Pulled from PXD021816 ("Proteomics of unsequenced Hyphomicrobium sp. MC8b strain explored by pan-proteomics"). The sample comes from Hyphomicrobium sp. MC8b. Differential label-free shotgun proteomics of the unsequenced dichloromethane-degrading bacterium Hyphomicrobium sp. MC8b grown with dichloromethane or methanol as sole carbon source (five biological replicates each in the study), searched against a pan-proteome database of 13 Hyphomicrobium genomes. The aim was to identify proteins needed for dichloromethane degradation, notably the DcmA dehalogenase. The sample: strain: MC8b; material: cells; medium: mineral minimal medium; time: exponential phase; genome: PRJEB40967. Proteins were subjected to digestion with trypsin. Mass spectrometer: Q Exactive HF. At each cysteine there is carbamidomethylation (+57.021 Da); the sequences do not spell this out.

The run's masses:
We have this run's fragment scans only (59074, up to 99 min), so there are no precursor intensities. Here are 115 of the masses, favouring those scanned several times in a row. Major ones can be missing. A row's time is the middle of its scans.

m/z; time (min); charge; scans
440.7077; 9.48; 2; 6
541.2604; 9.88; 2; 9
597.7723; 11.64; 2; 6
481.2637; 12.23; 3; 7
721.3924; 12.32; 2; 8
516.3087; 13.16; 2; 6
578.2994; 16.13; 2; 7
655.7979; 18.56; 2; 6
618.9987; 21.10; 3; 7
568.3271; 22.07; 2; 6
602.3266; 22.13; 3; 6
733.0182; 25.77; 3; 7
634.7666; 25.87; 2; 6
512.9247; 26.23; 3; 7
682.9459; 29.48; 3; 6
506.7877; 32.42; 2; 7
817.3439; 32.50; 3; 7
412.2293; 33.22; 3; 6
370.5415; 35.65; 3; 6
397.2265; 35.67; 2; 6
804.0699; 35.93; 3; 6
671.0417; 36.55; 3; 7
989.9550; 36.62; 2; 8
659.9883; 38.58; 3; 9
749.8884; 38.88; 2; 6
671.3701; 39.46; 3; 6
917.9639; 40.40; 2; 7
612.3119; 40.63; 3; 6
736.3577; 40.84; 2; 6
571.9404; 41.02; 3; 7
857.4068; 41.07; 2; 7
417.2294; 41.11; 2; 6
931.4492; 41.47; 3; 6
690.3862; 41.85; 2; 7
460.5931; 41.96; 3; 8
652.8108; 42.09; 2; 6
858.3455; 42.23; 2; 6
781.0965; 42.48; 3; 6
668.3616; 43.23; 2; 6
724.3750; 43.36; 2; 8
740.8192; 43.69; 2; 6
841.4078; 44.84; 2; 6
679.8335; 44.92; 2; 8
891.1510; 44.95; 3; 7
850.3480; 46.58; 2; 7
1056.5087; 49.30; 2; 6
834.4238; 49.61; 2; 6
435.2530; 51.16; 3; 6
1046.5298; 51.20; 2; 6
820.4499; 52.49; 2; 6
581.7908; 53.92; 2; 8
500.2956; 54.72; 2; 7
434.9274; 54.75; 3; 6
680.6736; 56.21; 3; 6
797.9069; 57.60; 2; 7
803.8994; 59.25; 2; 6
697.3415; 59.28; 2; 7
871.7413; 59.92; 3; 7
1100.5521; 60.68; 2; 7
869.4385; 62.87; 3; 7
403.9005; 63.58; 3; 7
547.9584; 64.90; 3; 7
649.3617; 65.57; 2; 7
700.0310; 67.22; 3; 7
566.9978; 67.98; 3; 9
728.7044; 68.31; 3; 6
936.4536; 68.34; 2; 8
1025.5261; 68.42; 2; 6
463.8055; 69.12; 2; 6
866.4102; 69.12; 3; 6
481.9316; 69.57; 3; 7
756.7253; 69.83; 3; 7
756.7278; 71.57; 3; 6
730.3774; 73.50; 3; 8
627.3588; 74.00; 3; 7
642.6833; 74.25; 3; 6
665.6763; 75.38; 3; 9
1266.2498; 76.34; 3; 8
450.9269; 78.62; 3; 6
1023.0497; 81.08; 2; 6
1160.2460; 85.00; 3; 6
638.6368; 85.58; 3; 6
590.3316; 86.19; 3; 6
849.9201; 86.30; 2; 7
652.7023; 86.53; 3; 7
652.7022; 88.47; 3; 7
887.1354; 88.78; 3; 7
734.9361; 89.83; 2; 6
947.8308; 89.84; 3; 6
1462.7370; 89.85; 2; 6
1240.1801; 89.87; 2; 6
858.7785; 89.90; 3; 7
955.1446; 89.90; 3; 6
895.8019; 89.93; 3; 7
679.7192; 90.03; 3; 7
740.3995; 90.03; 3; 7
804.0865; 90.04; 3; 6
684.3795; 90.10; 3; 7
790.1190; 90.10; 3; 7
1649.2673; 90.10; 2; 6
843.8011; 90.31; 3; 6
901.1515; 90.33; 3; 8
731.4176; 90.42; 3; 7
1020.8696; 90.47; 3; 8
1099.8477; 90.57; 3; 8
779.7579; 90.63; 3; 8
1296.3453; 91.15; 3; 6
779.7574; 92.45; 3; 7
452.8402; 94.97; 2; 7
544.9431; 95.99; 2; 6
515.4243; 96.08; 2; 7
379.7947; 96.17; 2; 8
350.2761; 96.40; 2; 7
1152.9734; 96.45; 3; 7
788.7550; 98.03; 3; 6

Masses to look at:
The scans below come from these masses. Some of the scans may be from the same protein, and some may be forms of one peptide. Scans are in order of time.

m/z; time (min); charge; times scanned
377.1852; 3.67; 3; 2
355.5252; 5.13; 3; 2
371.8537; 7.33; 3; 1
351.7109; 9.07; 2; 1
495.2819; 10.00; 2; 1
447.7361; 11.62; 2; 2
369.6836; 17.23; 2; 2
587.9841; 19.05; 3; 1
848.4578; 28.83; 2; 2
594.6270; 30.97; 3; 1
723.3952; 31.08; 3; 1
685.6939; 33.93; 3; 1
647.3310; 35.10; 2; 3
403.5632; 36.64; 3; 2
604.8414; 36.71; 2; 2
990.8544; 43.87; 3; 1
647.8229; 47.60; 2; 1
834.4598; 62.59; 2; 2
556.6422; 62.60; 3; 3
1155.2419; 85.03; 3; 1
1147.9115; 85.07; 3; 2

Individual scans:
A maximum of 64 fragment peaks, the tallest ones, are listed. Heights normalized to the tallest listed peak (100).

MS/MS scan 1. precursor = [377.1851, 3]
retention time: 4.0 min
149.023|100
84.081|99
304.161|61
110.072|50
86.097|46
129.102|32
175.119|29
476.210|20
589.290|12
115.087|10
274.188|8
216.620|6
Rank 1: KM[Oxidation]AGHLGDER 90%
Fragment assignments: {"84.08": "imm K-NH3", "304.16": "y2", "110.07": "imm H", "86.10": "imm L/I", "175.12": "y1", "476.21": "y4", "589.29": "y5"}

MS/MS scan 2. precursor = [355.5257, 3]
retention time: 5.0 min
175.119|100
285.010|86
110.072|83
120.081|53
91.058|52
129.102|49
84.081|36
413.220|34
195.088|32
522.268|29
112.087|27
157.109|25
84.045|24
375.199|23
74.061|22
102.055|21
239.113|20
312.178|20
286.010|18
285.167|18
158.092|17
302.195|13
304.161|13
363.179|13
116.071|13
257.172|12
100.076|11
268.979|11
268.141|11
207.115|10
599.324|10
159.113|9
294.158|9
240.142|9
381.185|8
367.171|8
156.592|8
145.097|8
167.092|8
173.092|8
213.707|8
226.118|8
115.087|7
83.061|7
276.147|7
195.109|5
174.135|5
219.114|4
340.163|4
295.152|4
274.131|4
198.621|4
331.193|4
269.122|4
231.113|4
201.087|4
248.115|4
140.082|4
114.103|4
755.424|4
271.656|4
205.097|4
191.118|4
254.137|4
Rank 1: ATHGVSVTHR 99%
Fragment assignments: {"175.12": "y1", "110.07": "imm H", "413.22": "y3", "112.09": "imm R-NH3", "157.11": "y1-H2O", "74.06": "imm T", "312.18": "y2", "158.09": "y1-NH3", "207.12": "y3^2", "599.32": "y5", "294.16": "int(HGV)", "381.19": "int(HGVS)", "367.17": "b4", "156.59": "y2^2", "145.10": "a2", "173.09": "b2", "295.15": "y2-NH3"}

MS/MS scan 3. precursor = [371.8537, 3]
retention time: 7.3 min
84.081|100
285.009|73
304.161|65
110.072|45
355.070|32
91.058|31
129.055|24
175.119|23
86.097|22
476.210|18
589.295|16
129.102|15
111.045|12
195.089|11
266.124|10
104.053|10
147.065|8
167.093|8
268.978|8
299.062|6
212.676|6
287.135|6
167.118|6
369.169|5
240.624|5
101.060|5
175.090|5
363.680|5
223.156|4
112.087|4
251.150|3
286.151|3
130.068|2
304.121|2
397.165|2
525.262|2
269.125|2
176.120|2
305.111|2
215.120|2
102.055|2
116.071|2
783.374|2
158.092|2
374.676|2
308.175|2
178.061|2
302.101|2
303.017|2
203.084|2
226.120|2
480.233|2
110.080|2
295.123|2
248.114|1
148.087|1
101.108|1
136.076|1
Against scan 1, the neutral mass is about 15.99 Da lighter. Shared peaks include that scan's y1, y2, y4 and y5.
Rank 1: KMAGHLGDER 99%
Fragment assignments: {"84.08": "imm K-NH3", "304.16": "y2", "110.07": "imm H", "175.12": "y1", "86.10": "imm L/I", "476.21": "y4", "589.30": "y5", "266.12": "int(AGH)", "104.05": "imm M", "287.14": "y2-NH3", "363.68": "y6^2", "112.09": "imm R-NH3", "286.15": "y2-H2O", "397.17": "int(MAGH)", "525.26": "b5", "102.06": "imm E", "783.37": "y7", "158.09": "y1-NH3", "101.11": "a1"}

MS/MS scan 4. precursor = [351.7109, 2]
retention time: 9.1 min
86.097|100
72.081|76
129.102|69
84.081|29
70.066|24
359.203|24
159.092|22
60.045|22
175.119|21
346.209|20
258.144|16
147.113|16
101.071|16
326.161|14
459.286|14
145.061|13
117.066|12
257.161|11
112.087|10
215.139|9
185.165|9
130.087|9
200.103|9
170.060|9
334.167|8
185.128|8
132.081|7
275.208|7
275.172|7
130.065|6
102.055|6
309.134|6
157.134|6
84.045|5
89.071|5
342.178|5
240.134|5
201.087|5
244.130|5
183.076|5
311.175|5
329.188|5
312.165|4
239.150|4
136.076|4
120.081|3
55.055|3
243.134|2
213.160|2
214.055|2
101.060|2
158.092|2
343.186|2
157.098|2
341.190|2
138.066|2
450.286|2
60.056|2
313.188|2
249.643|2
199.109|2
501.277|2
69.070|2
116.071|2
Rank 1: SGVIAQK 90%
Fragment assignments: {"86.10": "imm L/I", "72.08": "imm V", "129.10": "y1-H2O", "84.08": "imm K-NH3", "60.05": "a1", "346.21": "y3", "258.14": "y2-NH3", "147.11": "y1", "101.07": "imm Q", "145.06": "b2", "117.07": "a2", "257.16": "y2-H2O", "185.17": "int(VI-CO)", "130.09": "y1-NH3", "200.10": "int(AQ)", "185.13": "int(IA)", "275.17": "y2", "157.13": "int(IA-CO)", "84.05": "imm Q-NH3", "244.13": "b3", "213.16": "int(VI)", "157.10": "int(GV)", "313.19": "int(IAQ)"}

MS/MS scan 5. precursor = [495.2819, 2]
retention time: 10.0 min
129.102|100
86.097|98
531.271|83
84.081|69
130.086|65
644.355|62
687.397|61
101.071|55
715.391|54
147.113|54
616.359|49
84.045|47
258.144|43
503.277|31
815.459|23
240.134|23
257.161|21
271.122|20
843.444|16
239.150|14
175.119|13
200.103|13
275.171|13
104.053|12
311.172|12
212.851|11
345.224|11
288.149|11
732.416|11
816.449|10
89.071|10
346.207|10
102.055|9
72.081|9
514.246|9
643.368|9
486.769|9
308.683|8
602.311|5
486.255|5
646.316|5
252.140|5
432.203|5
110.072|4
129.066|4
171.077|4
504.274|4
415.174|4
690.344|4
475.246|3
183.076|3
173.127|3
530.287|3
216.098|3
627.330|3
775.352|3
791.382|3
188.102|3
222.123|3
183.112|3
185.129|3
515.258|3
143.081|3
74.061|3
Against scan 4, this peptide measures about 287.14 Da heavier. The peaks in common include that scan's y1, y2 and y3. Moved by the same mass: that scan's b2 to 432.20 (b4 here), b3 to 531.27 (b5 here).
Rank 1: MRSGVIAQK 99%
Fragment assignments: {"129.10": "y1-H2O", "86.10": "imm L/I", "531.27": "b5", "84.08": "imm K-NH3", "130.09": "y1-NH3", "644.36": "b6", "687.40": "a7", "101.07": "imm Q", "715.39": "b7", "147.11": "y1", "616.36": "a6", "84.05": "imm Q-NH3", "258.14": "y2-NH3", "503.28": "a5", "815.46": "a8", "257.16": "y2-H2O", "271.12": "b2-NH3", "843.44": "b8", "200.10": "int(AQ)", "275.17": "y2", "104.05": "imm M", "288.15": "b2", "346.21": "y3", "72.08": "imm V", "514.25": "b5-NH3", "486.77": "parent-NH3^2", "432.20": "b4", "415.17": "b4-NH3", "627.33": "b6-NH3", "185.13": "int(IA)"}

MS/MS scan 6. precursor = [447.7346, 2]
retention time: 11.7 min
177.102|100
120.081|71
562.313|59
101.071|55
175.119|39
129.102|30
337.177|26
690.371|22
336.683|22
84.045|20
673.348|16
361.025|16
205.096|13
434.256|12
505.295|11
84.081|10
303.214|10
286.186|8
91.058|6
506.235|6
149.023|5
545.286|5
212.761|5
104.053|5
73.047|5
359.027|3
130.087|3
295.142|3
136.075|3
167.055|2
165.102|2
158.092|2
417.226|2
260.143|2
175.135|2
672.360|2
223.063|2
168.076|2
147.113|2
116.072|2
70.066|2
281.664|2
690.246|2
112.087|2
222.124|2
Rank 1: GFQGAMKR 99%
Fragment assignments: {"177.10": "a2", "120.08": "imm F", "562.31": "y5", "101.07": "imm Q", "175.12": "y1", "337.18": "y6-NH3^2", "690.37": "y6", "84.05": "imm Q-NH3", "673.35": "y6-NH3", "205.10": "b2", "434.26": "y3", "505.30": "y4", "84.08": "imm K-NH3", "303.21": "y2", "286.19": "y2-NH3", "545.29": "y5-NH3", "104.05": "imm M", "158.09": "y1-NH3", "417.23": "y3-NH3", "260.14": "int(MK)", "281.66": "y5^2", "112.09": "imm R-NH3"}

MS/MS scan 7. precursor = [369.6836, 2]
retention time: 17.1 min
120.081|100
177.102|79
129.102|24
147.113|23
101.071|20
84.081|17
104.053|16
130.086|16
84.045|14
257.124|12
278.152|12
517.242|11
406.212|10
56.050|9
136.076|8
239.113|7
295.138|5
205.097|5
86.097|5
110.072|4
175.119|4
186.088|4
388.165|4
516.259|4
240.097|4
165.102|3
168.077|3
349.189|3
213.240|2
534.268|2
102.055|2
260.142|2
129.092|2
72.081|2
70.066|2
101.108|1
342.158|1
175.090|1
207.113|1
Relative to scan 6, this peptide measures about 156.10 Da lighter. Recurring here: scan 6's b2. Moved by the same mass: scan 6's y2 to 147.11 (y1 here), y3 to 278.15 (y2 here), y4 to 349.19 (y3 here), y5 to 406.21 (y4 here), y6 to 534.27 (y5 here).
Rank 1: GFQGAMK 90%
Fragment assignments: {"120.08": "imm F", "177.10": "a2", "129.10": "y1-H2O", "147.11": "y1", "101.07": "imm Q", "84.08": "imm K-NH3", "104.05": "imm M", "130.09": "y1-NH3", "84.05": "imm Q-NH3", "257.12": "int(QGA)", "278.15": "y2", "517.24": "y5-NH3", "406.21": "y4", "205.10": "b2", "186.09": "int(QG)", "388.17": "int(QGAM)", "349.19": "y3", "534.27": "y5", "260.14": "y2-H2O", "101.11": "imm K"}

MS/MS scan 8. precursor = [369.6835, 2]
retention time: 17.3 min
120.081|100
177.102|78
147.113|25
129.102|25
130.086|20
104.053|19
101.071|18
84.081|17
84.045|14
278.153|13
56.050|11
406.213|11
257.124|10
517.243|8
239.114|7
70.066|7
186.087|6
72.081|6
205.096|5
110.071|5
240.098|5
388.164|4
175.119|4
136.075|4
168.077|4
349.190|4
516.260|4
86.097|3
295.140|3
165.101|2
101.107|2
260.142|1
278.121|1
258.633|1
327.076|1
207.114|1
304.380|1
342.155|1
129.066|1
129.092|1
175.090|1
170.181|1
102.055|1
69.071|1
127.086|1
The same precursor as scan 7 and at about the same time. Recurring here: that scan's b2, y1, y2, y3 and y4.
Rank 1: GFQGAMK 90%
Fragment assignments: {"120.08": "imm F", "177.10": "a2", "147.11": "y1", "129.10": "y1-H2O", "130.09": "y1-NH3", "104.05": "imm M", "101.07": "imm Q", "84.08": "imm K-NH3", "84.05": "imm Q-NH3", "278.15": "y2", "406.21": "y4", "257.12": "int(QGA)", "517.24": "y5-NH3", "186.09": "int(QG)", "205.10": "b2", "388.16": "int(QGAM)", "349.19": "y3", "101.11": "imm K", "260.14": "y2-H2O", "129.07": "int(GA)"}

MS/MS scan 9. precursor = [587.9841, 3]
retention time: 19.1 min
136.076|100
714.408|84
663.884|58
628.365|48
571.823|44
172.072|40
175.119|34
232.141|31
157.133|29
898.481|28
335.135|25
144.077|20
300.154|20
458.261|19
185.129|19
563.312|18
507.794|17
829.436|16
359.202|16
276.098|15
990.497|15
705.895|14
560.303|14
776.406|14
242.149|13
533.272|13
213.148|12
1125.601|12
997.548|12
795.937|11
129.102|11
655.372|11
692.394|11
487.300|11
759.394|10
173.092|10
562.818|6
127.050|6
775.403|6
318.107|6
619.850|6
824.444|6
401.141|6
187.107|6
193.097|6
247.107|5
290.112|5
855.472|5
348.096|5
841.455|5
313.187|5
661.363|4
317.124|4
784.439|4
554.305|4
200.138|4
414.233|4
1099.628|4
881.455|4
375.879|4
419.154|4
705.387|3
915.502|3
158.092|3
Rank 1: NGYTAIQVGGGTRKPSR 99%
Fragment assignments: {"136.08": "imm Y", "714.41": "y14^2", "663.88": "y13^2", "628.37": "y12^2", "571.82": "y11^2", "172.07": "b2", "175.12": "y1", "157.13": "int(AI-CO)", "898.48": "y9-NH3", "335.14": "b3", "144.08": "a2", "458.26": "y9^2", "185.13": "int(AI)", "563.31": "y11-NH3^2", "507.79": "y10^2", "359.20": "y3", "705.90": "y14-NH3^2", "242.15": "int(IQ)", "997.55": "y10-NH3", "795.94": "y15^2", "655.37": "y13-NH3^2", "487.30": "y4", "173.09": "int(TA)", "562.82": "y11-H2O^2", "318.11": "b3-NH3", "619.85": "y12-NH3^2", "824.44": "y16^2", "313.19": "int(AIQ)", "317.12": "b3-H2O", "784.44": "y7-NH3", "414.23": "int(TAIQ)", "419.15": "b4-NH3", "158.09": "y1-NH3"}

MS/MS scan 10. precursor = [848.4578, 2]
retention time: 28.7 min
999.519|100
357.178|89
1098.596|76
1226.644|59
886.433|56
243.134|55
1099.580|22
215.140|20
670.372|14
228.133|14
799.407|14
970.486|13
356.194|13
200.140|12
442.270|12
Rank 1: LENLQVLAH[Oxidation]RTEEK 30%; anything else 70%
Fragment assignments: {"999.52": "y8", "357.18": "b3", "1098.60": "y9", "1226.64": "y10", "886.43": "y7", "243.13": "b2", "215.14": "a2", "670.37": "y11^2", "228.13": "int(NL)", "356.19": "int(NLQ)", "200.14": "int(NL-CO)"}

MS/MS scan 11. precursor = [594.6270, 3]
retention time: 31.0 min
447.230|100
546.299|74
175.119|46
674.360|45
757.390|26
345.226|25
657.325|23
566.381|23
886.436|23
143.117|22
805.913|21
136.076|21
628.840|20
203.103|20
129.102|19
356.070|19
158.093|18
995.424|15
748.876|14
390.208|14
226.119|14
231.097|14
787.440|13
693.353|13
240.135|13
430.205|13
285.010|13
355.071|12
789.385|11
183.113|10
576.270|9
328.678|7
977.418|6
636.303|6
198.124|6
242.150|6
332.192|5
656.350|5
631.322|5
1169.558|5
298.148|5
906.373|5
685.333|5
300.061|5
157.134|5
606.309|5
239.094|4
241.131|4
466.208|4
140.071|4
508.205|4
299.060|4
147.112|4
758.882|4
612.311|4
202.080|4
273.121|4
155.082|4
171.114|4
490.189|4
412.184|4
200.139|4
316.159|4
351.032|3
Rank 1: TEEKN[Deamidated]GYTAIQVGGGTR 90%
Fragment assignments: {"447.23": "y5", "546.30": "y6", "175.12": "y1", "674.36": "y7", "657.33": "y7-NH3", "136.08": "imm Y", "203.10": "a2", "158.09": "y1-NH3", "995.42": "b9", "390.21": "y4", "231.10": "b2", "787.44": "y8", "430.21": "y5-NH3", "328.68": "y7-H2O^2", "977.42": "b9-H2O", "242.15": "int(IQ)", "656.35": "y7-H2O", "906.37": "b8-H2O", "273.12": "int(GGGT)", "316.16": "y3-NH3"}

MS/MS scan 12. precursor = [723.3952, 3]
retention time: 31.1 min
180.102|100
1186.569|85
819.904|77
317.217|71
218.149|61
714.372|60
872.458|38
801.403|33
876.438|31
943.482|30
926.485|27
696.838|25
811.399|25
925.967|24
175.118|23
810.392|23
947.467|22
Rank 1: KMAGHLGDERVTTQNLVVAK selected as M+1 90%
Fragment assignments: {"819.90": "b15^2", "317.22": "y3", "218.15": "y2", "876.44": "b16^2", "811.40": "b15-NH3^2", "925.97": "b17^2", "810.39": "b8"}

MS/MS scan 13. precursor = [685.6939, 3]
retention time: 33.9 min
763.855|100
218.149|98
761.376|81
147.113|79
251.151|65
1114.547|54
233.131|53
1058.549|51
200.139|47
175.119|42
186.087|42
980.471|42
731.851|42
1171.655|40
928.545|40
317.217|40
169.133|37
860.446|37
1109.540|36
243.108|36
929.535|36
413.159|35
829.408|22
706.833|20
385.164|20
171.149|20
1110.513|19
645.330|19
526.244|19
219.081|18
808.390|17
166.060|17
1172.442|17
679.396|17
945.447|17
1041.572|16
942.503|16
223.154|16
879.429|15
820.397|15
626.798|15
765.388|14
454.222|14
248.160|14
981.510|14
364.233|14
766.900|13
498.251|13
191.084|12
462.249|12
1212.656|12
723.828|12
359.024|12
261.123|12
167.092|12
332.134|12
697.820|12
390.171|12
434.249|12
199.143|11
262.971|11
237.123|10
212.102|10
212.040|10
Rank 1: M[Oxidation]AGHLGDERVTTQNLVVAK 99%
Fragment assignments: {"763.86": "b14^2", "218.15": "y2", "147.11": "y1", "200.14": "y2-H2O", "317.22": "y3", "413.16": "b4", "706.83": "b13^2", "385.16": "a4", "526.24": "b5", "219.08": "b2", "679.40": "y12^2", "820.40": "b15^2", "498.25": "a5", "191.08": "a2", "462.25": "b5-CH4SO", "697.82": "b13-H2O^2", "212.10": "b3-CH4SO"}

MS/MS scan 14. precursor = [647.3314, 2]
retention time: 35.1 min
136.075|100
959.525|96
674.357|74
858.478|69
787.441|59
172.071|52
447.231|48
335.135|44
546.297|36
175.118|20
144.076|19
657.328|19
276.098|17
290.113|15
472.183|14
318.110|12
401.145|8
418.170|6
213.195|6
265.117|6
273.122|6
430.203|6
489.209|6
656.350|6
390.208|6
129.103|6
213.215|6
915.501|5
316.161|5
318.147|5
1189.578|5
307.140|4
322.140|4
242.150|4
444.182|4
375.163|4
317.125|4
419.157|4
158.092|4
Compared with scan 9, this peptide measures about 468.28 Da lighter. Recurring here: scan 9's b2, b3 and y1.
Rank 1: NGYTAIQVGGGTR 99%
Fragment assignments: {"136.08": "imm Y", "959.53": "y10", "674.36": "y7", "858.48": "y9", "787.44": "y8", "172.07": "b2", "447.23": "y5", "335.14": "b3", "546.30": "y6", "175.12": "y1", "144.08": "a2", "657.33": "y7-NH3", "318.11": "b3-NH3", "418.17": "b4-H2O", "265.12": "int(YT)", "430.20": "y5-NH3", "489.21": "b5-H2O", "656.35": "y7-H2O", "390.21": "y4", "316.16": "y3-NH3", "307.14": "a3", "322.14": "int(GYT)", "242.15": "int(IQ)", "317.13": "b3-H2O", "419.16": "b4-NH3", "158.09": "y1-NH3"}

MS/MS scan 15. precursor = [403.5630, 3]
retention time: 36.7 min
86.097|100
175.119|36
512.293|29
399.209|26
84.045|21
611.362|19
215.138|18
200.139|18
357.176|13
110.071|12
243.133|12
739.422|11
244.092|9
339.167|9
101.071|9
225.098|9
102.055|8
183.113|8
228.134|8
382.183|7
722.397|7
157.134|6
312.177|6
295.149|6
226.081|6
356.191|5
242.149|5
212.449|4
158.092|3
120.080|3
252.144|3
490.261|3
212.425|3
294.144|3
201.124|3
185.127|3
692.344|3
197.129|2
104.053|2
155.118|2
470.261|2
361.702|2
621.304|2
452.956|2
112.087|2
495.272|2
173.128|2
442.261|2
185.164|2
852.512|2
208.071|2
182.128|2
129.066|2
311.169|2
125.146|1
Rank 1: LENLQVLSHR 99%
Fragment assignments: {"86.10": "imm L/I", "175.12": "y1", "512.29": "y4", "399.21": "y3", "84.05": "imm E-H2O", "611.36": "y5", "215.14": "a2", "200.14": "int(NL-CO)", "357.18": "b3", "110.07": "imm H", "243.13": "b2", "739.42": "y6", "244.09": "int(EN)", "339.17": "b3-H2O", "101.07": "imm Q", "225.10": "int(SH)", "102.06": "imm E", "183.11": "int(LS-H2O)", "228.13": "int(NL)", "382.18": "y3-NH3", "722.40": "y6-NH3", "312.18": "y2", "295.15": "y2-NH3", "226.08": "int(EN-H2O)", "356.19": "int(NLQ)", "242.15": "int(LQ)", "158.09": "y1-NH3", "201.12": "int(LS)", "470.26": "b4", "361.70": "y6-NH3^2", "112.09": "imm R-NH3", "495.27": "y4-NH3", "173.13": "int(LS-CO)", "852.51": "y7"}

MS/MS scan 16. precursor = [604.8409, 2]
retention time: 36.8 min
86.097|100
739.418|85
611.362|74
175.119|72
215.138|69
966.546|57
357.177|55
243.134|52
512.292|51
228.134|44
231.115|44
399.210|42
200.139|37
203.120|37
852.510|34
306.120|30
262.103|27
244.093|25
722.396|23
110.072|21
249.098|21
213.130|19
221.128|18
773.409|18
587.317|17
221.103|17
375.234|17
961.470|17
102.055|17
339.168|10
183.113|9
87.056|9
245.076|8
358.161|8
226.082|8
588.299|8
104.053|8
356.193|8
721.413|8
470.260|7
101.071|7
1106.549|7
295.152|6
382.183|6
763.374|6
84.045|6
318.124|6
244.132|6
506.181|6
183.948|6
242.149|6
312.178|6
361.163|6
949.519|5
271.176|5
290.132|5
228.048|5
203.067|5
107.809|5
The same neutral mass as scan 15, in a different charge state and at about the same time. Shared peaks include scan 15's b4, y1, y2, y3, y4, y5, y6 and y7.
Rank 1: LENLQVLSHR 99%
Fragment assignments: {"86.10": "imm L/I", "739.42": "y6", "611.36": "y5", "175.12": "y1", "215.14": "a2", "966.55": "y8", "357.18": "b3", "243.13": "b2", "512.29": "y4", "228.13": "int(NL)", "399.21": "y3", "200.14": "int(NL-CO)", "852.51": "y7", "244.09": "int(EN)", "722.40": "y6-NH3", "110.07": "imm H", "102.06": "imm E", "339.17": "b3-H2O", "87.06": "imm N", "226.08": "int(EN-H2O)", "356.19": "int(NLQ)", "721.41": "y6-H2O", "470.26": "b4", "101.07": "imm Q", "295.15": "y2-NH3", "382.18": "y3-NH3", "84.05": "imm E-H2O", "242.15": "int(LQ)", "312.18": "y2", "949.52": "y8-NH3"}

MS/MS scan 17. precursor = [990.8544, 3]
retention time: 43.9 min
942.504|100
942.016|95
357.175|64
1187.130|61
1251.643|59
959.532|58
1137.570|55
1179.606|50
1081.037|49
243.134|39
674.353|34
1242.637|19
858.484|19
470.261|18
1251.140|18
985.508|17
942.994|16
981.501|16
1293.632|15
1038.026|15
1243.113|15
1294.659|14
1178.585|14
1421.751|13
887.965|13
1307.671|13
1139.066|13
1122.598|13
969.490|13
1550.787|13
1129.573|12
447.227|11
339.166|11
Against scan 14, the neutral mass is about 1676.89 Da heavier. Shared peaks include that scan's y5, y7, y9 and y10.
Rank 1: LENLQVLAH[Oxidation]RTEEKNGYTAIQVGGGTR 65%; anything else 35%
Fragment assignments: {"942.50": "y10-NH3", "357.18": "b3", "1187.13": "y22^2", "959.53": "y10", "1137.57": "y21^2", "1179.61": "y12", "1081.04": "y20^2", "243.13": "b2", "674.35": "y7", "1242.64": "y23-NH3^2", "858.48": "y9", "470.26": "b4", "1251.14": "y23^2", "1293.63": "y13", "1178.59": "y22-NH3^2", "1421.75": "y14", "887.97": "b15-NH3^2", "1307.67": "y24^2", "1122.60": "y11", "1550.79": "y15", "447.23": "y5", "339.17": "b3-H2O"}

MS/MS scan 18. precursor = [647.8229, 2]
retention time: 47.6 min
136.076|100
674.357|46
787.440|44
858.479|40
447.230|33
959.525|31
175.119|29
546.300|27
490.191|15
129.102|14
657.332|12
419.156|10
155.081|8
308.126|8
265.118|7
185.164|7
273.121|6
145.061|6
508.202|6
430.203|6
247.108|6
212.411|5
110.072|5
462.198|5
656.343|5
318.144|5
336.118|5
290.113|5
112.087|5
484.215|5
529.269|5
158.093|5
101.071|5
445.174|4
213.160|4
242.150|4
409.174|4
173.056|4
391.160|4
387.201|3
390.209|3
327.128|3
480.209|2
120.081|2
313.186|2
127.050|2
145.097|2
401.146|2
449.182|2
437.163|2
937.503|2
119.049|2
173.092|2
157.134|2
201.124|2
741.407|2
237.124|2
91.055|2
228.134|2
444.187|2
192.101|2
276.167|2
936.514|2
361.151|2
Against scan 14, the neutral mass is about 0.98 Da heavier. The peaks in common include that scan's y1, y4, y5, y6, y7, y8, y9 and y10. Shifted by that mass: scan 14's b2 to 173.06, b3 to 336.12.
Rank 1: N[Deamidated]GYTAIQVGGGTR 99%
Fragment assignments: {"136.08": "imm Y", "674.36": "y7", "787.44": "y8", "858.48": "y9", "447.23": "y5", "959.53": "y10", "175.12": "y1", "546.30": "y6", "490.19": "b5-H2O", "657.33": "y7-NH3", "419.16": "b4-H2O", "155.08": "int(TA-H2O)", "308.13": "a3", "265.12": "int(YT)", "273.12": "int(GGGT)", "145.06": "a2", "508.20": "b5", "430.20": "y5-NH3", "247.11": "int(YT-H2O)", "656.34": "y7-H2O", "336.12": "b3", "112.09": "imm R-NH3", "529.27": "y6-NH3", "158.09": "y1-NH3", "101.07": "imm Q", "242.15": "int(IQ)", "409.17": "a4", "173.06": "b2", "390.21": "y4", "480.21": "a5", "313.19": "int(AIQ)", "145.10": "int(TA-CO)", "437.16": "b4", "173.09": "int(TA)", "237.12": "int(YT-CO)", "228.13": "int(QV)", "276.17": "y2"}

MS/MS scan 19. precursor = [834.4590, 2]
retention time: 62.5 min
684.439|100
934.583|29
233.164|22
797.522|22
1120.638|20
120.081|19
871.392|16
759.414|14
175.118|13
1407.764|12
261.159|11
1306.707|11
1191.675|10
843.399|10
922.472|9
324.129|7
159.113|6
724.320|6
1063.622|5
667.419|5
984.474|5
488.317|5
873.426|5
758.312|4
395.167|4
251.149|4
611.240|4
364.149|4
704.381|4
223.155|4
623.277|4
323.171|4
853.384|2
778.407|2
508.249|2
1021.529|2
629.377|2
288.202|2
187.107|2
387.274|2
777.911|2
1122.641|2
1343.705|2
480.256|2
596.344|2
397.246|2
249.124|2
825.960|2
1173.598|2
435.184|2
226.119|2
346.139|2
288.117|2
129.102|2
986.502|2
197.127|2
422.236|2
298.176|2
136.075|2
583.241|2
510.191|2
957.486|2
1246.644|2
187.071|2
Rank 1: no reliable match

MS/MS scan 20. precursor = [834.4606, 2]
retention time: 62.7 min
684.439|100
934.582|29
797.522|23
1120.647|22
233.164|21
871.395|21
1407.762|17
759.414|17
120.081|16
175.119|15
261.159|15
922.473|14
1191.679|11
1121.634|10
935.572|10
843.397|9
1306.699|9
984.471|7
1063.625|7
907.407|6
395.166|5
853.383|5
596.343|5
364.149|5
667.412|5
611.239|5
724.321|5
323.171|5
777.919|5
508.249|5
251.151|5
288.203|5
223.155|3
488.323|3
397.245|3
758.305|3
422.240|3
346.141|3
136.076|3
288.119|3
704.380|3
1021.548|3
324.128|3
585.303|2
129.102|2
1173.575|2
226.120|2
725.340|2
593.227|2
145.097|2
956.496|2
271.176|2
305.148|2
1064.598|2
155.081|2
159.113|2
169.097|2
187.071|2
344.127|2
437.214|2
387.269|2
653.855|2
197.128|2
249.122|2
Rank 1: unassigned

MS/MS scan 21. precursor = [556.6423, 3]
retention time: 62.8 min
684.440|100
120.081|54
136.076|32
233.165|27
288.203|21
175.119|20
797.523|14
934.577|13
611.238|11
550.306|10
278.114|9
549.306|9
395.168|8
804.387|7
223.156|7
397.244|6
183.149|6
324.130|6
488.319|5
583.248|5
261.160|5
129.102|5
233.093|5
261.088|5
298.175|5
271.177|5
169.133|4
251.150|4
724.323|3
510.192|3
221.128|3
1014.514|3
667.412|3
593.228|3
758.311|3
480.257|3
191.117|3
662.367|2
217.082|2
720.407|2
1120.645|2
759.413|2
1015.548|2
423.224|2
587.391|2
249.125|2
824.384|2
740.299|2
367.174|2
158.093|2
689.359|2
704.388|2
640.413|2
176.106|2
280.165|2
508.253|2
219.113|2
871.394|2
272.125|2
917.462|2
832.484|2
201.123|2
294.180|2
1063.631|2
Rank 1: no reliable match

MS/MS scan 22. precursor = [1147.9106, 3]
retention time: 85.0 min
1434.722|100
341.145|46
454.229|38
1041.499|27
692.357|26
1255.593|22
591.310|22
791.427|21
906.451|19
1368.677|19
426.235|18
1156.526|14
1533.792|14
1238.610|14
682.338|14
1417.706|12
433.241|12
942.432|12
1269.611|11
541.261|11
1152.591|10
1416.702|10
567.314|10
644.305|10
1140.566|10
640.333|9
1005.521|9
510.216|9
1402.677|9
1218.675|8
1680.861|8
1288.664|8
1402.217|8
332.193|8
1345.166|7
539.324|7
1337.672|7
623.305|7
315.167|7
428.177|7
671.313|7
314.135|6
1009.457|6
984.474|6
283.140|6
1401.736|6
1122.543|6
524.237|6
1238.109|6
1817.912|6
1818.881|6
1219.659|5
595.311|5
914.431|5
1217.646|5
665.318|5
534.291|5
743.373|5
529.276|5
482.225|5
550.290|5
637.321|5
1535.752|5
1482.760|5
Rank 1: VSPENLIDVGAEITADHFVPGQFVDVTGTTQGK 99%
Fragment assignments: {"1434.72": "y14", "341.15": "int(PEN)", "454.23": "int(PENL)", "692.36": "y7", "591.31": "y6", "791.43": "y8", "906.45": "y9", "1533.79": "y15", "1238.61": "y24^2 M+1", "682.34": "int(PENLID)", "1417.71": "y14-NH3", "433.24": "y4", "1152.59": "y11", "1416.70": "y14-H2O", "567.31": "int(PENLI)", "644.31": "int(PGQFVD)", "640.33": "b6", "1005.52": "y10", "510.22": "b5-NH3", "1680.86": "y16", "332.19": "y3", "1345.17": "y26^2", "623.31": "b6-NH3", "315.17": "y3-NH3", "428.18": "int(SPEN)", "314.14": "int(SPE)", "283.14": "int(PGQ)", "1238.11": "y24^2", "1817.91": "y17", "534.29": "y5", "529.28": "int(PGQFV)"}

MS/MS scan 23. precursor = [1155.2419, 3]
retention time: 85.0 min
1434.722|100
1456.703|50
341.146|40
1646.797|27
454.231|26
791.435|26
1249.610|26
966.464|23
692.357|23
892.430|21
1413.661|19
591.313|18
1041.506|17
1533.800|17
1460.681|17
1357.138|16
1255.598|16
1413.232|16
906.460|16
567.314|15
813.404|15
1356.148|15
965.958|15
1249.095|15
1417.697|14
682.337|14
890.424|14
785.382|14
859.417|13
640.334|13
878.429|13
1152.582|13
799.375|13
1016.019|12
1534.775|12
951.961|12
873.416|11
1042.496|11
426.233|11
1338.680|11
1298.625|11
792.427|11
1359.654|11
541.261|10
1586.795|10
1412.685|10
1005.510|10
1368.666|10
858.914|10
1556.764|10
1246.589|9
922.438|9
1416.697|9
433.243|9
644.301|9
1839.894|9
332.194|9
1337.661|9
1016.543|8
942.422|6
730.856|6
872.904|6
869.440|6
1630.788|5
Against scan 22, this peptide measures about 21.99 Da heavier. The peaks in common include scan 22's y6, y7, y8, y9, y10, y11, y14 and y15. Moved by the same mass, divided by the ion's charge: scan 22's y24^2 to 1249.10, y26^2 to 1356.15.
Rank 1: VSPENLIDVGAEITADHFVPGQFVDVTGTTQGK with a sodium ion in place of a proton (+21.982 Da) (unlocalised) 90%
Fragment assignments: {"1434.72": "y14", "1456.70": "b28-H2O^2", "341.15": "int(PEN)", "1646.80": "b16", "454.23": "int(PENL)", "791.44": "y8", "966.46": "b18^2 M+1", "692.36": "y7", "892.43": "b17^2", "591.31": "y6", "1533.80": "y15", "906.46": "y9", "567.31": "int(PENLI)", "1356.15": "y26^2", "965.96": "b18^2", "1249.10": "y24^2", "1417.70": "y14-NH3", "682.34": "int(PENLID)", "640.33": "b6", "1152.58": "y11", "1298.63": "y25^2", "1359.65": "b13", "1412.69": "y27^2", "1005.51": "y10", "1246.59": "b12", "1416.70": "y14-H2O", "433.24": "y4", "644.30": "int(PGQFVD)", "332.19": "y3", "1337.66": "y13", "1630.79": "b31^2"}

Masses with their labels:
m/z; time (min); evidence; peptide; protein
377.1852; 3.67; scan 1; KM[Oxidation]AGHLGDER; a variant or close relative of rplC
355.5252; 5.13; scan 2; ATHGVSVTHR; rplC
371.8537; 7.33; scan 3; KMAGHLGDER; a variant or close relative of rplC
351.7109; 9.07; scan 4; SGVIAQK; rplC
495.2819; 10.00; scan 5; MRSGVIAQK; rplC
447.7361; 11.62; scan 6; GFQGAMKR; rplC
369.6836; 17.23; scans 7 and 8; GFQGAMK; rplC
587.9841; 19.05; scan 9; NGYTAIQVGGGTRKPSR; rplC
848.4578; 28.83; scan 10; LENLQVLAH[Oxidation]RTEEK (only a guess); rplC, if the peptide is right
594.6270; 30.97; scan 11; TEEKN[Deamidated]GYTAIQVGGGTR; rplC
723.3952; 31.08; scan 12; KMAGHLGDERVTTQNLVVAK selected as M+1; a variant or close relative of rplC
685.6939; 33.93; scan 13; M[Oxidation]AGHLGDERVTTQNLVVAK; a variant or close relative of rplC
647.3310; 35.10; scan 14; NGYTAIQVGGGTR; rplC
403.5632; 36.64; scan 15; LENLQVLSHR; a variant or close relative of rplC
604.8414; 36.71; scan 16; LENLQVLSHR; a variant or close relative of rplC
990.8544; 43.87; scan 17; LENLQVLAH[Oxidation]RTEEKNGYTAIQVGGGTR (uncertain); rplC, if the peptide is right
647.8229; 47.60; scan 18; N[Deamidated]GYTAIQVGGGTR; rplC
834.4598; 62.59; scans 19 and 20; no label; -
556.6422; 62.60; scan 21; no label; -
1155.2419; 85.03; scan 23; VSPENLIDVGAEITADHFVPGQFVDVTGTTQGK with a sodium ion in place of a proton (+21.982 Da) (unlocalised); rplC
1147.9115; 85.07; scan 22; VSPENLIDVGAEITADHFVPGQFVDVTGTTQGK; rplC

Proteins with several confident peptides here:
- Scans 1, 2, 3, 4, 5, 6, 7, 8, 9, 11, 12, 13, 14, 15, 16, 18, 22 and 23: 13 peptides of Large ribosomal subunit protein uL3 (rplC, A0A1I7NCT9, Hyphomicrobium facile) or of its close relatives. Scans 10 and 17 may belong here too.